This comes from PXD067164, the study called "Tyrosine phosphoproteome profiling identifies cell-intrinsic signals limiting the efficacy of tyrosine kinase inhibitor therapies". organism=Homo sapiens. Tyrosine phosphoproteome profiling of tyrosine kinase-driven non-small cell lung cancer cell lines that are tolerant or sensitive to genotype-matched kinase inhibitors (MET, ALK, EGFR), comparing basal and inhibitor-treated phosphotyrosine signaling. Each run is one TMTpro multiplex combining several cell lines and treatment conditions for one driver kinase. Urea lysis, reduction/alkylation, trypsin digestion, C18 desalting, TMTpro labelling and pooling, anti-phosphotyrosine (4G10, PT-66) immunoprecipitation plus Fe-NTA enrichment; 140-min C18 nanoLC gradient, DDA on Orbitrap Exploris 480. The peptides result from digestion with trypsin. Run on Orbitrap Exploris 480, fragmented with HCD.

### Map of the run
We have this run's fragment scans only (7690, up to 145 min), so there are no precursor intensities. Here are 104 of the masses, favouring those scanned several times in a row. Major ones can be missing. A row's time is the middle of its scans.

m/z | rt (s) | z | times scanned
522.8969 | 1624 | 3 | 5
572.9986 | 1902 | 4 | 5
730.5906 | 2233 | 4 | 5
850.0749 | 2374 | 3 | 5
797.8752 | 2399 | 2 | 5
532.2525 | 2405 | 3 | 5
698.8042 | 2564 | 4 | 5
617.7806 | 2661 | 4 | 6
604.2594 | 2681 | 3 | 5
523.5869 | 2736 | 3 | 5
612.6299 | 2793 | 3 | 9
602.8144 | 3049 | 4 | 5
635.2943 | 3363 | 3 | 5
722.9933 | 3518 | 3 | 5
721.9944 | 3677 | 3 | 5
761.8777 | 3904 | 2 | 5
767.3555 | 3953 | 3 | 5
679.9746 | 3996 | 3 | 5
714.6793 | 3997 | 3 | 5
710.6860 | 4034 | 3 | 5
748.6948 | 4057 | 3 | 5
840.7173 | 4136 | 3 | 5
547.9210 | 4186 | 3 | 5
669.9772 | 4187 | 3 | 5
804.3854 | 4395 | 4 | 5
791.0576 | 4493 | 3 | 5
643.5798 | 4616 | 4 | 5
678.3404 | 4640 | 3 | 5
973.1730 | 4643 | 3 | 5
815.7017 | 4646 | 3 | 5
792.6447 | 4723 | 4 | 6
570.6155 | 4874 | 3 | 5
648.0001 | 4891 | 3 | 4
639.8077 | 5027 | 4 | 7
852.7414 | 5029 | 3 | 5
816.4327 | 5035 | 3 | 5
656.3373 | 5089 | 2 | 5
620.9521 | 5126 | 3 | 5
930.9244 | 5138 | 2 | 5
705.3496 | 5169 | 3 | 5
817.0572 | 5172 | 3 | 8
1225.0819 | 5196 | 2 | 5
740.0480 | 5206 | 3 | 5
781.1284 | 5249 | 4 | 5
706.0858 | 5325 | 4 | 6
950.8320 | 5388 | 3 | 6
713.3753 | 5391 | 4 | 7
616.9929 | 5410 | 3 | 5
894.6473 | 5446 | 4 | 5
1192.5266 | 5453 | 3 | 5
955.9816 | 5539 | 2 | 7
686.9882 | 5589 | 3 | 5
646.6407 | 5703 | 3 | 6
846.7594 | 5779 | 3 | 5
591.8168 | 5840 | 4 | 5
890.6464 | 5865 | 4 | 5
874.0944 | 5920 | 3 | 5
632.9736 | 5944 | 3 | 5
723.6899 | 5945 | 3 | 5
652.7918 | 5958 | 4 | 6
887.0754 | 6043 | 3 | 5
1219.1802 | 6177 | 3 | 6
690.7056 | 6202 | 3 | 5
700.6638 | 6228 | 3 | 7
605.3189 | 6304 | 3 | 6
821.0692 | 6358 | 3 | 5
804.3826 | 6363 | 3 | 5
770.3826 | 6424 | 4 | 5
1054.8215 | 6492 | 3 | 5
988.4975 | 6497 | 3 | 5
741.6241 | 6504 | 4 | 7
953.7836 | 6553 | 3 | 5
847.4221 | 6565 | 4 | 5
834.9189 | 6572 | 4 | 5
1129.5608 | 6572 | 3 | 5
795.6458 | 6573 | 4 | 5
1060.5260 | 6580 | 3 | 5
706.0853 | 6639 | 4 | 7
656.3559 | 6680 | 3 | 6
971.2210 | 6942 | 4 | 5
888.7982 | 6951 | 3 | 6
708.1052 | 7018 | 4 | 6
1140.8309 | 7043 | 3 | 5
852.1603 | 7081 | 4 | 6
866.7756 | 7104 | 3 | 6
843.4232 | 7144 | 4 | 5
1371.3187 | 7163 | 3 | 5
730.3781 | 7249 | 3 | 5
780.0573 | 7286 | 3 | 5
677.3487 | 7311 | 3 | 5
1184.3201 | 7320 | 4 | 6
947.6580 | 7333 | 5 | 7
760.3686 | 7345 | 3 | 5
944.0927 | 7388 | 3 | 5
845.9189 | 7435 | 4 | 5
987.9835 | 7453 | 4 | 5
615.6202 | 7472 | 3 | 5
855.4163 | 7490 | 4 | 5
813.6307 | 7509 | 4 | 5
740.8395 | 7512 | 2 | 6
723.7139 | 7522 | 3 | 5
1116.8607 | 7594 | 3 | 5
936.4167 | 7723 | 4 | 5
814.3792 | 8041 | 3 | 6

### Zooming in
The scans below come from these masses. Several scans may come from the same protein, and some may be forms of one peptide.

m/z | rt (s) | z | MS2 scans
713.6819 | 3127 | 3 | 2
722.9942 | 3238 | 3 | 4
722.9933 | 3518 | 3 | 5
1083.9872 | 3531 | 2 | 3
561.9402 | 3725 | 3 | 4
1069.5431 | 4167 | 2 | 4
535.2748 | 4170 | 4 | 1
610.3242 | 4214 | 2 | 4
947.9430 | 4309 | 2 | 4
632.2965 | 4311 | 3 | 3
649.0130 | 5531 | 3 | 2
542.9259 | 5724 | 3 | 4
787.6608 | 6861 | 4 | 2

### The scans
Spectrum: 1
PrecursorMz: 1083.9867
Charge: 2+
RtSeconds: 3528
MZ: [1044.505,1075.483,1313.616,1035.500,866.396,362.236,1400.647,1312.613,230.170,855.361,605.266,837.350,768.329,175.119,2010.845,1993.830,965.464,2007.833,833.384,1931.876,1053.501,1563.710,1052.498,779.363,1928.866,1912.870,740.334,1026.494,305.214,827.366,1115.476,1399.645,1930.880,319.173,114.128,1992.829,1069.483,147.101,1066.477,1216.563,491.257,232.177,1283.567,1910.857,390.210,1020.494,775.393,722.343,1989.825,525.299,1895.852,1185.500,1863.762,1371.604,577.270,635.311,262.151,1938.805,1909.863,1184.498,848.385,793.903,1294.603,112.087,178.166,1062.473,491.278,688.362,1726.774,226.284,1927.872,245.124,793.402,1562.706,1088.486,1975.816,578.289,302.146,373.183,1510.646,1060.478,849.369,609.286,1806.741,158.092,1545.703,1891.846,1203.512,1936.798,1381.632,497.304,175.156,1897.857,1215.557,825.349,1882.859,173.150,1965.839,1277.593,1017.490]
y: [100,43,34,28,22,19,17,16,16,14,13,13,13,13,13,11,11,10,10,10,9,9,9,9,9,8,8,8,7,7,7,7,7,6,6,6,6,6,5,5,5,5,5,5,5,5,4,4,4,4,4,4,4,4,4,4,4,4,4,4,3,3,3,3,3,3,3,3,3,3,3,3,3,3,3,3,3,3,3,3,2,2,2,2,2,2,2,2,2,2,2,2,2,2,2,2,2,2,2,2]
Top hit: (tmtpro)-GY(ph)YSPYSVSGSGSTAGSR [probable, 90%]; else (tmtpro)-GYY(ph)SPYSVSGSGSTAGSR [outside chance, 5%]
Source protein: Plectin (PLEC, Q15149)
Ions assigned for the leading candidate: 112.09 immonium R-NH3, 158.09 y1-NH3, 175.12 y1, 245.12 y2-NH3, 262.15 y2, 302.15 y3-NH3, 305.21 cleaved tag, 319.17 y3, 362.24 b1, 373.18 y4-NH3, 390.21 y4, 491.26 y5, 577.27 a2, 578.29 y6, 605.27 b2, 635.31 y7, 722.34 y8, 740.33 a3, 768.33 b3, 779.36 y9, 827.37 a4, 837.35 b4-H2O, 848.39 y10-H2O, 849.37 y10-NH3, 855.36 b4, 866.40 y10, 965.46 y11, 1052.50 y12, 1053.50 y12 isotope, 1075.48 precursor-NH3²⁺, 1115.48 b6, 1184.50 b7-H2O, 1185.50 b7-H2O isotope, 1215.56 y13, 1283.57 b8-H2O, 1294.60 y14-H2O, 1312.61 y14, 1381.63 y15-H2O, 1399.65 y15, 1562.71 y16

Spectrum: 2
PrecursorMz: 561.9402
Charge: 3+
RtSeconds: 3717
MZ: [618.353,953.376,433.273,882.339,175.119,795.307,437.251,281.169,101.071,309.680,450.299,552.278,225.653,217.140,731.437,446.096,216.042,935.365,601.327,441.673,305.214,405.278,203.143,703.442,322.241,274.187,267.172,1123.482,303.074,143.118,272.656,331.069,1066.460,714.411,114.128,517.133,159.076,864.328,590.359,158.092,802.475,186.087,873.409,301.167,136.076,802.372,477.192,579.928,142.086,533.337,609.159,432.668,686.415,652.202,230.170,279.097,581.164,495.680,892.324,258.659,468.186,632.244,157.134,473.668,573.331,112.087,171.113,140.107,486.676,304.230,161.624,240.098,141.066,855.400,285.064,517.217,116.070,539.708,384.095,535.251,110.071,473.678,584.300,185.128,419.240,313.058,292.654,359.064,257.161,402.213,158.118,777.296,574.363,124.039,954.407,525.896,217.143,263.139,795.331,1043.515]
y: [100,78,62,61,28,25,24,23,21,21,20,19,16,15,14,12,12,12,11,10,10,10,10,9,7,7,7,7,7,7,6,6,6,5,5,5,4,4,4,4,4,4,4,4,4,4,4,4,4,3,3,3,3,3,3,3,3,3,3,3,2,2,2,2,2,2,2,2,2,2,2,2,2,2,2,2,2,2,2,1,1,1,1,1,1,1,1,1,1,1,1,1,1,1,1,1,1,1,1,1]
Top hit: (tmtpro)-QQGLASY(ph)DYVR [secure, 99%]
Source protein: Plectin (PLEC, Q15149)
Ions assigned: 101.07 immonium Q, 112.09 immonium R-NH3, 136.08 immonium Y, 141.07 internal AS-H2O, 143.12 internal GL-CO, 157.13 internal LA-CO, 158.09 y1-NH3, 159.08 internal AS, 171.11 internal GL, 175.12 y1, 185.13 internal LA, 186.09 internal QG, 216.04 immonium Y(ph), 257.16 y2-NH3, 263.14 internal YV, 274.19 y2, 279.10 internal DY, 303.07 internal SY(ph)-CO, 305.21 cleaved tag, 313.06 internal SY(ph)-H2O, 331.07 internal SY(ph), 359.06 internal Y(ph)D, 405.28 a1, 419.24 y3-H2O, 432.67 y6-H2O²⁺, 433.27 b1, 437.25 y3, 441.67 y6²⁺, 446.10 internal SY(ph)D, 468.19 y7-H2O²⁺, 477.19 y7²⁺, 517.13 internal ASY(ph)D, 533.34 a2, 535.25 y4-NH3, 552.28 y4, 590.36 a3, 601.33 b3-NH3, 609.16 internal SY(ph)DY, 618.35 b3, 703.44 a4, 714.41 b4-NH3, 731.44 b4, 777.30 y5-H2O, 795.31 y5, 802.48 b5, 864.33 y6-H2O, 882.34 y6, 935.37 y7-H2O, 953.38 y7, 1066.46 y8, 1123.48 y9

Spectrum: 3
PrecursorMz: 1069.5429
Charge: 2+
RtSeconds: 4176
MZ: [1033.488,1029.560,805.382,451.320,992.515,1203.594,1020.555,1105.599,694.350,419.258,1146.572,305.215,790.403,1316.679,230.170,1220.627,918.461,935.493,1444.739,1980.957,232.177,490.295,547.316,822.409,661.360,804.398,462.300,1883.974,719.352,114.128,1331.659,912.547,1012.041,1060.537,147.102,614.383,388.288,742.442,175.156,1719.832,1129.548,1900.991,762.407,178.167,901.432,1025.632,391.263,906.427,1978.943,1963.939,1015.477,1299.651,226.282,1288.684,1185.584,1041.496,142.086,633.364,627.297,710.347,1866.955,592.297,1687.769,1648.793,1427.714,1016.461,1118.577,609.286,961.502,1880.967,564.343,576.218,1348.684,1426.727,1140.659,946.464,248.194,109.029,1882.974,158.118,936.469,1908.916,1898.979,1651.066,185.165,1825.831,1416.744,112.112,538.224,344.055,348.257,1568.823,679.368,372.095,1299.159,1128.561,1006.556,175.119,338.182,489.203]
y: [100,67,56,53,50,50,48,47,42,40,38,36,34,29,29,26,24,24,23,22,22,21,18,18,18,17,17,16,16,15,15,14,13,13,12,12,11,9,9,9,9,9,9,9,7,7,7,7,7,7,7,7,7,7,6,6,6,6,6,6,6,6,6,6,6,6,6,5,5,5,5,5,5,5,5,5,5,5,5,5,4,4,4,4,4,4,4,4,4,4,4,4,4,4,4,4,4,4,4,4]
Top hit: (tmtpro)-NAGNEQDLGIQY(ph)K(tmtpro) [secure, 99%]
Source protein: Catenin alpha-1 (CTNNA1, P35221)
Ions assigned: 305.22 cleaved tag, 372.10 internal QY(ph), 391.26 a1, 419.26 b1, 451.32 y1, 462.30 a2, 490.30 b2, 547.32 b3, 633.36 a4, 661.36 b4, 694.35 y2, 762.41 a5, 790.40 b5, 804.40 y3-H2O, 805.38 y3-NH3, 822.41 y3, 901.43 b6-NH3, 918.46 b6, 935.49 y4, 992.52 y5, 1015.48 b7-H2O, 1016.46 b7-NH3, 1020.56 precursor-H3PO4²⁺, 1033.49 b7, 1060.54 precursor-H2O²⁺, 1105.60 y6, 1118.58 a8, 1128.56 b8-H2O, 1129.55 b8-NH3, 1146.57 b8, 1185.58 b9-H2O, 1203.59 b9, 1220.63 y7, 1288.68 a10, 1299.65 b10-NH3, 1316.68 b10, 1331.66 y8-NH3, 1348.68 y8, 1416.74 a11, 1426.73 b11-H2O, 1427.71 b11-NH3, 1444.74 b11, 1648.79 y11, 1687.77 b12, 1719.83 y12

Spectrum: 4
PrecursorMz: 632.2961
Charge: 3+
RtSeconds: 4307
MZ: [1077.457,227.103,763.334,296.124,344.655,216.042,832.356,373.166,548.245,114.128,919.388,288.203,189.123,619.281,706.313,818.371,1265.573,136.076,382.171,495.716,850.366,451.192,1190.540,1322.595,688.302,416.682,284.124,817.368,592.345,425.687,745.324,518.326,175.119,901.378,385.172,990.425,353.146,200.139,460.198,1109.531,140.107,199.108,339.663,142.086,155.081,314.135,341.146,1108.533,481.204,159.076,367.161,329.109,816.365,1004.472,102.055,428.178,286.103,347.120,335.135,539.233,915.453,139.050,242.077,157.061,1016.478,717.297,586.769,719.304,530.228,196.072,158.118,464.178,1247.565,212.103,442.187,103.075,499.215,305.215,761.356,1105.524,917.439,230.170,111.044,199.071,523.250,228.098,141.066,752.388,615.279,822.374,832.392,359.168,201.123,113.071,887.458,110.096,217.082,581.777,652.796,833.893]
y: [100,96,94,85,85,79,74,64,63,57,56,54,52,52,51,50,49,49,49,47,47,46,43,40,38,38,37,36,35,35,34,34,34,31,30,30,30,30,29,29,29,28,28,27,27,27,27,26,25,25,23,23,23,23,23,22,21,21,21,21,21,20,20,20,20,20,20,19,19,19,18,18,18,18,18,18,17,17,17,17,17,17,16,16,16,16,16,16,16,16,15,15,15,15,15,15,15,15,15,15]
Top hit: (tmtpro)-Y(ph)ASGSSASLGGPESAVA [secure, 99%]
Source protein: Plectin (PLEC, Q15149)
Ions assigned: 102.06 immonium E, 136.08 immonium Y, 189.12 y2, 212.10 internal GGP, 216.04 immonium Y(ph), 284.12 internal GPE, 296.12 internal PES-H2O, 305.22 cleaved tag, 314.14 internal PES, 341.15 internal GGPE, 385.17 internal PESA, 548.25 b1, 619.28 b2, 688.30 b3-H2O, 706.31 b3, 745.32 b4-H2O, 763.33 b4, 822.37 a5, 832.36 b5-H2O, 850.37 b5, 919.39 b6-H2O, 990.43 b7-H2O, 1077.46 b8-H2O, 1190.54 b9-H2O, 1247.57 b10-H2O, 1265.57 b10, 1322.60 b11

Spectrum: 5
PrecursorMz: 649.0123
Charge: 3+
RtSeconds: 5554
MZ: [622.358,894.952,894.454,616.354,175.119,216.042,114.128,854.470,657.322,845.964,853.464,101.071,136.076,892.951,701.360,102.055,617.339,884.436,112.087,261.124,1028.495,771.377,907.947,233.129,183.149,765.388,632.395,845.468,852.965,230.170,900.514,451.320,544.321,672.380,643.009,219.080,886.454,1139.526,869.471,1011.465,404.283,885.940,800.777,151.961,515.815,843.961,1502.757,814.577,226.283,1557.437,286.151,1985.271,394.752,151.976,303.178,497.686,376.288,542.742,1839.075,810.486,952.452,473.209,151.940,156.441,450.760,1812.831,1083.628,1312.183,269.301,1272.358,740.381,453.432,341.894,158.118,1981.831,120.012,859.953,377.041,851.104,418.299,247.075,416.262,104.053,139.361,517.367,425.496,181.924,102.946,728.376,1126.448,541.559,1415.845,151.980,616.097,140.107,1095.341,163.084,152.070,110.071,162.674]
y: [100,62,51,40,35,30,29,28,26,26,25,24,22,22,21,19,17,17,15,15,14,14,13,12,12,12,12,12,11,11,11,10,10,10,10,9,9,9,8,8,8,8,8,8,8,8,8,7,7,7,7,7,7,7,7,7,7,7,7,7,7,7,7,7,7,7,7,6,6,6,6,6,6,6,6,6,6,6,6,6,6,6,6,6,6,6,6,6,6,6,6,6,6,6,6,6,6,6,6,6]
Top hit: (tmtpro)-VIDRELY(ph)QQLQR [secure, 99%]
Source protein: Plectin (PLEC, Q15149)
Ions assigned: 101.07 immonium Q, 102.06 immonium E, 112.09 immonium R-NH3, 136.08 immonium Y, 175.12 y1, 216.04 immonium Y(ph), 286.15 y2-NH3, 303.18 y2, 376.29 a1, 394.75 b4²⁺, 404.28 b1, 416.26 y3, 450.76 b5-NH3²⁺, 515.82 b6²⁺, 517.37 b2, 544.32 y4, 616.35 precursor-H3PO4³⁺, 632.40 b3, 643.01 precursor-H2O³⁺, 657.32 y9²⁺, 672.38 y5, 701.36 b8²⁺, 765.39 b9²⁺, 771.38 y11²⁺, 900.51 b5-NH3, 1011.47 y7-NH3, 1028.50 y7, 1139.53 y8-H2O

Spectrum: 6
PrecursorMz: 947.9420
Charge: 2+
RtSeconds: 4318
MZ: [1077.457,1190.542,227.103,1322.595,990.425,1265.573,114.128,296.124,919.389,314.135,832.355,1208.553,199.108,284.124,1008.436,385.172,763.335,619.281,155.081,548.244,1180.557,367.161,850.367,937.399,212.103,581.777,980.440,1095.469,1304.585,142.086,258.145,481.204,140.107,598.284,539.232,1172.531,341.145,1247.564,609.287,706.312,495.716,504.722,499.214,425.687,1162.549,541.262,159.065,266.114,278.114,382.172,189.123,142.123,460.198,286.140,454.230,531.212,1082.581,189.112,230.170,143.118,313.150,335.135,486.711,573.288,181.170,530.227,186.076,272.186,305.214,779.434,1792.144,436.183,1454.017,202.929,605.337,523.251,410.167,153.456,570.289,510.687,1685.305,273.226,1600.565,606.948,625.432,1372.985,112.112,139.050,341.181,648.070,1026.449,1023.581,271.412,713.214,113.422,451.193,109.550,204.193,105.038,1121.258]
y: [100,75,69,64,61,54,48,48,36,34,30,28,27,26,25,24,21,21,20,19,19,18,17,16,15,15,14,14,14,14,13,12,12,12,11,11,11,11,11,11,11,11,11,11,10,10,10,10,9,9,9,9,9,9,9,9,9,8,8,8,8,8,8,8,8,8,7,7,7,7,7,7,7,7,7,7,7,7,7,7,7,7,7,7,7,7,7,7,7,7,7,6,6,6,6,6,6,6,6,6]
The same neutral mass as scan 4, at another charge and at about the same time. The peaks in common include scan 4's b1, b2, b3, b4, b5, b10, b11 and y2.
Top hit: (tmtpro)-Y(ph)ASGSSASLGGPESAVA [secure, 99%]
Source protein: Plectin (PLEC, Q15149)
Ions assigned: 155.08 internal GP, 189.12 y2, 199.11 internal PE-CO, 212.10 internal GGP, 227.10 internal PE, 258.15 internal SLG, 266.11 internal GPE-H2O, 284.12 internal GPE, 296.12 internal PES-H2O, 305.21 cleaved tag, 314.14 internal PES, 341.15 internal GGPE, 385.17 internal PESA, 548.24 b1, 573.29 y6, 619.28 b2, 706.31 b3, 763.34 b4, 832.36 b5-H2O, 850.37 b5, 919.39 b6-H2O, 937.40 b6, 980.44 a7, 990.43 b7-H2O, 1008.44 b7, 1077.46 b8-H2O, 1095.47 b8, 1180.56 a9, 1190.54 b9-H2O, 1208.55 b9, 1247.56 b10-H2O, 1265.57 b10, 1304.59 b11-H2O, 1322.60 b11

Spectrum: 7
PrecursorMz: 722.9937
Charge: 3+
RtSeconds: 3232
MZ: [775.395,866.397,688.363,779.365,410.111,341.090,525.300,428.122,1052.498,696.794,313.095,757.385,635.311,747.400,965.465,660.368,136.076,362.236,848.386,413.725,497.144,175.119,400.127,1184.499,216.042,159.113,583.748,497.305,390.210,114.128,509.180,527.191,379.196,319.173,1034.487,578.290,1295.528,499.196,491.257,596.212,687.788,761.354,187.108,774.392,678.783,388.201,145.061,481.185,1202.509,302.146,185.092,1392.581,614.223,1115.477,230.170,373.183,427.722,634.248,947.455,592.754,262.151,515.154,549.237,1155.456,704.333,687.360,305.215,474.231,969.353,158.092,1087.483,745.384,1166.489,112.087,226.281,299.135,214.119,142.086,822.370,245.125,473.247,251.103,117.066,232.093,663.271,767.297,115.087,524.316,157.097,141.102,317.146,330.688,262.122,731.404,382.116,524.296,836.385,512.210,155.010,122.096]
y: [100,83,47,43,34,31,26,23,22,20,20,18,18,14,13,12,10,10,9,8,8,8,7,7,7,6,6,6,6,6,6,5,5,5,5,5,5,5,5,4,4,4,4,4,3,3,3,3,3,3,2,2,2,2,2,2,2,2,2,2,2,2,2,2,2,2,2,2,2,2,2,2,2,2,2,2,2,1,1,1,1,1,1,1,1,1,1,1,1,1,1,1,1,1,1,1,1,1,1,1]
The same neutral mass as scan 1, in a different charge state, but 5 min earlier. A modification may sit on another residue here, which would move the fragments between the two sites. The peaks in common include scan 1's y4, y5, y6, y7, y9, y10, y11 and y12.
Top hit: (tmtpro)-GYYSPY(ph)SVSGSGSTAGSR [secure, 99%]
Source protein: Plectin (PLEC, Q15149)
Ions assigned: 112.09 immonium R-NH3, 117.07 internal SG-CO, 136.08 immonium Y, 145.06 internal SG, 157.10 internal SP-CO, 158.09 y1-NH3, 159.11 internal SV-CO, 175.12 y1, 185.09 internal SP, 187.11 internal SV, 216.04 immonium Y(ph), 232.09 internal SGS, 245.13 y2-NH3, 251.10 internal YS, 262.15 y2, 302.15 y3-NH3, 305.22 cleaved tag, 313.10 internal PY(ph)-CO, 317.15 internal GSTA, 319.17 y3, 341.09 internal PY(ph), 362.24 b1, 373.18 y4-NH3, 390.21 y4, 410.11 internal SPY(ph)-H2O, 428.12 internal SPY(ph), 473.25 y5-H2O, 474.23 y5-NH3, 491.26 y5, 497.31 a2, 515.15 internal SPY(ph)S, 525.30 b2, 527.19 internal PY(ph)SV, 578.29 y6, 614.22 internal PY(ph)SVS, 635.31 y7, 660.37 a3, 687.79 y14-H2O²⁺, 688.36 b3, 696.79 y14²⁺, 704.33 y8-H2O, 747.40 a4, 757.39 b4-H2O, 761.35 y9-H2O, 775.40 b4, 779.37 y9, 848.39 y10-H2O, 866.40 y10, 947.46 y11-H2O, 965.47 y11, 1034.49 y12-H2O, 1052.50 y12, 1087.48 a6, 1115.48 b6, 1184.50 b7-H2O, 1202.51 b7, 1295.53 y13, 1392.58 y14

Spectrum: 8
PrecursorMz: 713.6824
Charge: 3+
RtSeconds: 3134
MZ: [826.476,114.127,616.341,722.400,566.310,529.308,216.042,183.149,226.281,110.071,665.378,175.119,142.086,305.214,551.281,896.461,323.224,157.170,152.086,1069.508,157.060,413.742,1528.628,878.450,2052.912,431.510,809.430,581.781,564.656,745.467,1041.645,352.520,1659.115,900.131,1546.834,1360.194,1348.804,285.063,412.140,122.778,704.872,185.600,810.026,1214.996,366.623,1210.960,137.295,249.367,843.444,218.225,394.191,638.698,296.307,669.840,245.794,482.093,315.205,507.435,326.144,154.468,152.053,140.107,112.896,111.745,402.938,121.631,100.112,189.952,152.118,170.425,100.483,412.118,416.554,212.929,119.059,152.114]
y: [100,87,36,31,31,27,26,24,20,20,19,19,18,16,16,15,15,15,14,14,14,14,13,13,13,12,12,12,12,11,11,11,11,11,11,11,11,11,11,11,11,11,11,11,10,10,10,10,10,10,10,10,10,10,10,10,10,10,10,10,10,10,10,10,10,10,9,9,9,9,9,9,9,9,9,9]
Top hit: (tmtpro)-SSSVGSSSSY(ph)PISPAVSR [probable, 95%]
Source protein: Plectin (PLEC, Q15149)
Ions assigned: 175.12 y1, 216.04 immonium Y(ph), 305.21 cleaved tag, 413.74 y8²⁺, 529.31 y5, 566.31 b3, 616.34 y6, 665.38 b4, 722.40 b5, 809.43 b6, 826.48 y8, 878.45 b7-H2O, 896.46 b7, 1069.51 y9

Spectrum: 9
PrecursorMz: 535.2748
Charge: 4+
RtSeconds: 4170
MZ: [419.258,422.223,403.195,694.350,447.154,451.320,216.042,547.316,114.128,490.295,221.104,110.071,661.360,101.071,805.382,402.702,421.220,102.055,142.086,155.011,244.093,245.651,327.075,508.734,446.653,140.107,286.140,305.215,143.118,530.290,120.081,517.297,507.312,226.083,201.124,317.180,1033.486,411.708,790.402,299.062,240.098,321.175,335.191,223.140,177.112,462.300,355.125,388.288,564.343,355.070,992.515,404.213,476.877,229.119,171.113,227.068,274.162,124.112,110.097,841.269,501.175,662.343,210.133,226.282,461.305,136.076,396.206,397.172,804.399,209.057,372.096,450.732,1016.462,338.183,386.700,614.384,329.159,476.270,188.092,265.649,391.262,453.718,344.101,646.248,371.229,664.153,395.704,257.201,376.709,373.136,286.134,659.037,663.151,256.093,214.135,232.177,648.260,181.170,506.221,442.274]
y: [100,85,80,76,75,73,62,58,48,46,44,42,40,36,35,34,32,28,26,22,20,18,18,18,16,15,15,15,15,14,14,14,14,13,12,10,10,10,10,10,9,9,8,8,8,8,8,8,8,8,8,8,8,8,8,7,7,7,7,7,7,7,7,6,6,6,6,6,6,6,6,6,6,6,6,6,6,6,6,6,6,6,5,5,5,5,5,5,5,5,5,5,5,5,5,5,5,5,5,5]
The same neutral mass as scan 3, in a different charge state and at about the same time. The peaks in common include scan 3's b2, b3, b4, b5, b7, y1, y2 and y5.
Top hit: (tmtpro)-NAGNEQDLGIQY(ph)K(tmtpro) [secure, 99%]
Source protein: Catenin alpha-1 (CTNNA1, P35221)
Ions assigned: 101.07 immonium Q, 102.06 immonium E, 136.08 immonium Y, 216.04 immonium Y(ph), 286.14 internal DLG, 305.22 cleaved tag, 355.13 internal EQD-H2O, 373.14 internal EQD, 391.26 a1, 403.20 y3-NH3²⁺, 411.71 y3²⁺, 419.26 b1, 451.32 y1, 462.30 a2, 490.30 b2, 530.29 b3-NH3, 547.32 b3, 661.36 b4, 694.35 y2, 790.40 b5, 804.40 y3-H2O, 805.38 y3-NH3, 992.52 y5, 1016.46 b7-NH3, 1033.49 b7

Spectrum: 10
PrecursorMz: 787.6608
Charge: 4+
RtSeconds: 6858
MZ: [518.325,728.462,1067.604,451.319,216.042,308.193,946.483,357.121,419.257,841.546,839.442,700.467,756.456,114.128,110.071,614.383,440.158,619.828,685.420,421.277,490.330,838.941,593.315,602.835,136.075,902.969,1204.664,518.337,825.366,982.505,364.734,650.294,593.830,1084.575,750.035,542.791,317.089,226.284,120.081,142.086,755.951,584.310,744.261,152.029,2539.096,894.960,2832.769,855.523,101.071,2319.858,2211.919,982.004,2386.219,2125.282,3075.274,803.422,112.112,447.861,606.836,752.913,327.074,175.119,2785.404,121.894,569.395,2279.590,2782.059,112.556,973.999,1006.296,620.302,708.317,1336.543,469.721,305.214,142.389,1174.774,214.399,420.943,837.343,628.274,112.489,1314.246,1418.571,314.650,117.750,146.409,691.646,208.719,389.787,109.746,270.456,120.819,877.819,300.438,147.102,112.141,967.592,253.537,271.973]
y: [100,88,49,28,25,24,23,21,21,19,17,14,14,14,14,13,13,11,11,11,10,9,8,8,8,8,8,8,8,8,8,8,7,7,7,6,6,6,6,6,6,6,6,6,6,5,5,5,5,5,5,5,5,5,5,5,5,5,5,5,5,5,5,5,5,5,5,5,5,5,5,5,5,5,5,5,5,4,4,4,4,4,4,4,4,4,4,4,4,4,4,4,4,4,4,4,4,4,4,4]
Top hit: (tmtpro)-NVPILY(ph)TASQAC(cam)LQHPDVAAYK(tmtpro) [secure, 99%]
Source protein: Catenin alpha-1 (CTNNA1, P35221)
Ions assigned: 101.07 immonium Q, 110.07 immonium H, 136.08 immonium Y, 216.04 immonium Y(ph), 305.21 cleaved tag, 357.12 internal LY(ph), 419.26 b1, 451.32 y1, 490.33 a2, 518.33 b2, 593.83 y8-H2O²⁺, 602.84 y8²⁺, 614.38 y2, 685.42 y3, 700.47 a4, 728.46 b4, 756.46 y4, 803.42 y11²⁺, 838.94 y12²⁺, 839.44 y12²⁺ isotope, 841.55 b5, 855.52 y5, 902.97 y13²⁺, 946.48 y14²⁺, 982.00 y15²⁺, 982.51 y15²⁺ isotope, 1067.60 y7, 1084.58 b6, 1204.66 y8

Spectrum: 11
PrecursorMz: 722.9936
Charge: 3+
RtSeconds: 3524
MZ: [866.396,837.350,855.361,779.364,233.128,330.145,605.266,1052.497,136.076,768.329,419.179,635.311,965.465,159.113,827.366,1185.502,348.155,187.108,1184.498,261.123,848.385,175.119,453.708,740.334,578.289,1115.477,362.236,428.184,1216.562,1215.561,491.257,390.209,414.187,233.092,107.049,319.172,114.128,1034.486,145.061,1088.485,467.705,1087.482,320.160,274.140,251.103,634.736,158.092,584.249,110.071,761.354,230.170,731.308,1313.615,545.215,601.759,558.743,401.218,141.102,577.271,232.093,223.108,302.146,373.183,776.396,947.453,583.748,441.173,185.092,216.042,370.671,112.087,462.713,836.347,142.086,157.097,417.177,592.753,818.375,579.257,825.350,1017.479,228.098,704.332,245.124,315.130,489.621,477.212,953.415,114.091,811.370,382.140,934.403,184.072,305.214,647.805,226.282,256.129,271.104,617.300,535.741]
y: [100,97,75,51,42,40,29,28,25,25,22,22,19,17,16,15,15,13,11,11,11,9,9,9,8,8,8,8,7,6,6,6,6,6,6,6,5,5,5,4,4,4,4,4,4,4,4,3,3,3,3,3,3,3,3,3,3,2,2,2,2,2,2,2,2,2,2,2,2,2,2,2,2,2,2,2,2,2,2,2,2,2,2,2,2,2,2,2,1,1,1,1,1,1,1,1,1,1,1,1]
Same neutral mass as scan 1, at another charge and at about the same time. Shared peaks include scan 1's y5, y6, y7, y9, y10, y11, y12 and y13.
Top hit: (tmtpro)-GY(ph)YSPYSVSGSGSTAGSR [secure, 98%]
Source protein: Plectin (PLEC, Q15149)
Ions assigned: 112.09 immonium R-NH3, 136.08 immonium Y, 145.06 internal SG, 157.10 internal SP-CO, 158.09 y1-NH3, 159.11 internal SV-CO, 175.12 y1, 185.09 internal SP, 187.11 internal SV, 216.04 immonium Y(ph), 223.11 internal YS-CO, 232.09 internal SGS, 233.09 internal YS-H2O, 233.13 internal PY-CO, 245.12 y2-NH3, 251.10 internal YS, 256.13 internal SVS-H2O, 261.12 internal PY, 274.14 internal SVS, 302.15 y3-NH3, 305.21 cleaved tag, 319.17 y3, 330.15 internal YSP-H2O, 348.16 internal YSP, 362.24 b1, 373.18 y4-NH3, 390.21 y4, 491.26 y5, 577.27 a2, 578.29 y6, 605.27 b2, 617.30 y7-H2O, 635.31 y7, 647.81 y14-H2O²⁺, 704.33 y8-H2O, 740.33 a3, 761.35 y9-H2O, 768.33 b3, 779.36 y9, 827.37 a4, 837.35 b4-H2O, 848.39 y10-H2O, 855.36 b4, 866.40 y10, 934.40 b5-H2O, 947.45 y11-H2O, 965.47 y11, 1034.49 y12-H2O, 1052.50 y12, 1087.48 a6, 1088.49 a6 isotope, 1115.48 b6, 1184.50 b7-H2O, 1185.50 b7-H2O isotope, 1215.56 y13, 1216.56 y13 isotope

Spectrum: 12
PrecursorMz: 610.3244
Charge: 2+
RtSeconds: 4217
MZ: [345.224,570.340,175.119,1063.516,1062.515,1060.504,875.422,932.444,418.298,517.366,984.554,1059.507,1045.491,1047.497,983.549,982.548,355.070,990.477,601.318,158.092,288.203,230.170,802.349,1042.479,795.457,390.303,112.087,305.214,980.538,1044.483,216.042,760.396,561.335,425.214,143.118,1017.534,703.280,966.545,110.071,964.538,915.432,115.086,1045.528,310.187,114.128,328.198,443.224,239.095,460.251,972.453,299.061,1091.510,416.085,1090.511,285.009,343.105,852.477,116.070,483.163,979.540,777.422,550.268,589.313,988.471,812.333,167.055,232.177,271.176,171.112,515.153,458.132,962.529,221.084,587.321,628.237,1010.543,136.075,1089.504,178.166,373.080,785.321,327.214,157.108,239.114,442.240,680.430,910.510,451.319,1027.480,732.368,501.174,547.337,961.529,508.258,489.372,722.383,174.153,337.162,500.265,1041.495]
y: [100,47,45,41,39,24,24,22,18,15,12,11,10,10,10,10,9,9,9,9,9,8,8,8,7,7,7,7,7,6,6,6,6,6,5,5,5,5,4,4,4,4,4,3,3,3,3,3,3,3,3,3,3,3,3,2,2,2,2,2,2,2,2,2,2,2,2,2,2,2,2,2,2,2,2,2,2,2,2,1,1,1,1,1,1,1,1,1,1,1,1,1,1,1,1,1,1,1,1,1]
Top hit: (tmtpro)-LVY(ph)DGIR [secure, 99%]
Source protein: Catenin alpha-1 (CTNNA1, P35221)
Ions assigned: 112.09 immonium R-NH3, 136.08 immonium Y, 143.12 internal GI-CO, 157.11 y1-H2O, 158.09 y1-NH3, 171.11 internal GI, 175.12 y1, 216.04 immonium Y(ph), 271.18 y2-NH3, 288.20 y2, 305.21 cleaved tag, 327.21 y3-H2O, 328.20 y3-NH3, 343.11 internal VY(ph), 345.22 y3, 390.30 a1, 416.09 internal Y(ph)DG, 418.30 b1, 442.24 y4-H2O, 443.22 y4-NH3, 458.13 internal VY(ph)D, 460.25 y4, 489.37 a2, 515.15 internal VY(ph)DG, 517.37 b2, 561.34 precursor-H3PO4²⁺, 601.32 precursor-H2O²⁺, 703.28 y5, 760.40 b3, 785.32 y6-NH3, 802.35 y6, 875.42 b4, 932.44 b5, 1017.53 a6, 1045.53 b6

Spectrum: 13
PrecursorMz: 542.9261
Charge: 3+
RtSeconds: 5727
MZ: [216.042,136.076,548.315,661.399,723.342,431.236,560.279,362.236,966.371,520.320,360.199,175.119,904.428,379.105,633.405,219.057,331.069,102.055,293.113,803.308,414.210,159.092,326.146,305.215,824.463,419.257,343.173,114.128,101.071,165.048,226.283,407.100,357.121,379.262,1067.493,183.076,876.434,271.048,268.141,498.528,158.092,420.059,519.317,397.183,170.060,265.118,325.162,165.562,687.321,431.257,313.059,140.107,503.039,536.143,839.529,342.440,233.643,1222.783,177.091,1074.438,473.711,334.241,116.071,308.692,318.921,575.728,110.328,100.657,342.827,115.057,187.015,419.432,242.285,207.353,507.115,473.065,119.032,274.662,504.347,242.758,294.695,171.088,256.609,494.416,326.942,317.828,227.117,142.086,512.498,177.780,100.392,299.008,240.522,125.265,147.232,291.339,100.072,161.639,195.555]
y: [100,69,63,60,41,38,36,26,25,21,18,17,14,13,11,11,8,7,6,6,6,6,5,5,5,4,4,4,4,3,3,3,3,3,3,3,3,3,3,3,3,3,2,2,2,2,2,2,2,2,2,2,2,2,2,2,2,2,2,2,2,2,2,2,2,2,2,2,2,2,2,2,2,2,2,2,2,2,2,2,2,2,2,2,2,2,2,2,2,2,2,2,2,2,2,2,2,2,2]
Top hit: (tmtpro)-GWLY(ph)YEAGQR [favoured, 80%]; else (tmtpro)-GWLYY(ph)EAGQR [outside chance, 20%]
Source protein: Plectin (PLEC, Q15149)
Ions assigned for the leading candidate: 101.07 immonium Q, 102.06 immonium E, 136.08 immonium Y, 158.09 y1-NH3, 159.09 immonium W, 175.12 y1, 216.04 immonium Y(ph), 265.12 internal YE-CO, 293.11 internal YE, 305.22 cleaved tag, 334.24 a1, 343.17 y3-NH3, 357.12 internal LY(ph), 360.20 y3, 362.24 b1, 379.11 internal Y(ph)Y-CO, 407.10 internal Y(ph)Y, 414.21 y4-NH3, 431.24 y4, 520.32 a2, 536.14 internal Y(ph)YE, 548.32 b2, 560.28 y5, 633.41 a3, 661.40 b3, 723.34 y6, 876.43 a4, 904.43 b4, 966.37 y7, 1067.49 b5

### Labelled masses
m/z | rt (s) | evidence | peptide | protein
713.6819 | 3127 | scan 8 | (tmtpro)-SSSVGSSSSY(ph)PISPAVSR | PLEC
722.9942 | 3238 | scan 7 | (tmtpro)-GYYSPY(ph)SVSGSGSTAGSR | PLEC
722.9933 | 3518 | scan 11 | (tmtpro)-GY(ph)YSPYSVSGSGSTAGSR | PLEC
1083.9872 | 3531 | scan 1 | (tmtpro)-GY(ph)YSPYSVSGSGSTAGSR (site uncertain) | PLEC
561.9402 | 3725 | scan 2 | (tmtpro)-QQGLASY(ph)DYVR | PLEC
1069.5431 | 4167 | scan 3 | (tmtpro)-NAGNEQDLGIQY(ph)K(tmtpro) | CTNNA1
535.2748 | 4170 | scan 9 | (tmtpro)-NAGNEQDLGIQY(ph)K(tmtpro) | CTNNA1
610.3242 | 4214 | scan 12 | (tmtpro)-LVY(ph)DGIR | CTNNA1
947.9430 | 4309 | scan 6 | (tmtpro)-Y(ph)ASGSSASLGGPESAVA | PLEC
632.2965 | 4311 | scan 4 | (tmtpro)-Y(ph)ASGSSASLGGPESAVA | PLEC
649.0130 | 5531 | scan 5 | (tmtpro)-VIDRELY(ph)QQLQR | PLEC
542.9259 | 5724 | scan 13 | (tmtpro)-GWLY(ph)YEAGQR (site uncertain) | PLEC
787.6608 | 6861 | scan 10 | (tmtpro)-NVPILY(ph)TASQAC(cam)LQHPDVAAYK(tmtpro) | CTNNA1

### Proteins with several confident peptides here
- Scans 1, 2, 4, 5, 6, 7, 8, 11 and 13: 6 peptides of Plectin (PLEC, Q15149). These scans cover residues 3128-3139, 3771-3781, 4384-4401, 4514-4523, 4610-4627 and 4668-4684 of its 4684 residues.
- Scans 3, 9, 10 and 12: 3 peptides of Catenin alpha-1 (CTNNA1, P35221). These scans cover residues 166-178, 217-238 and 617-623 of its 906 residues.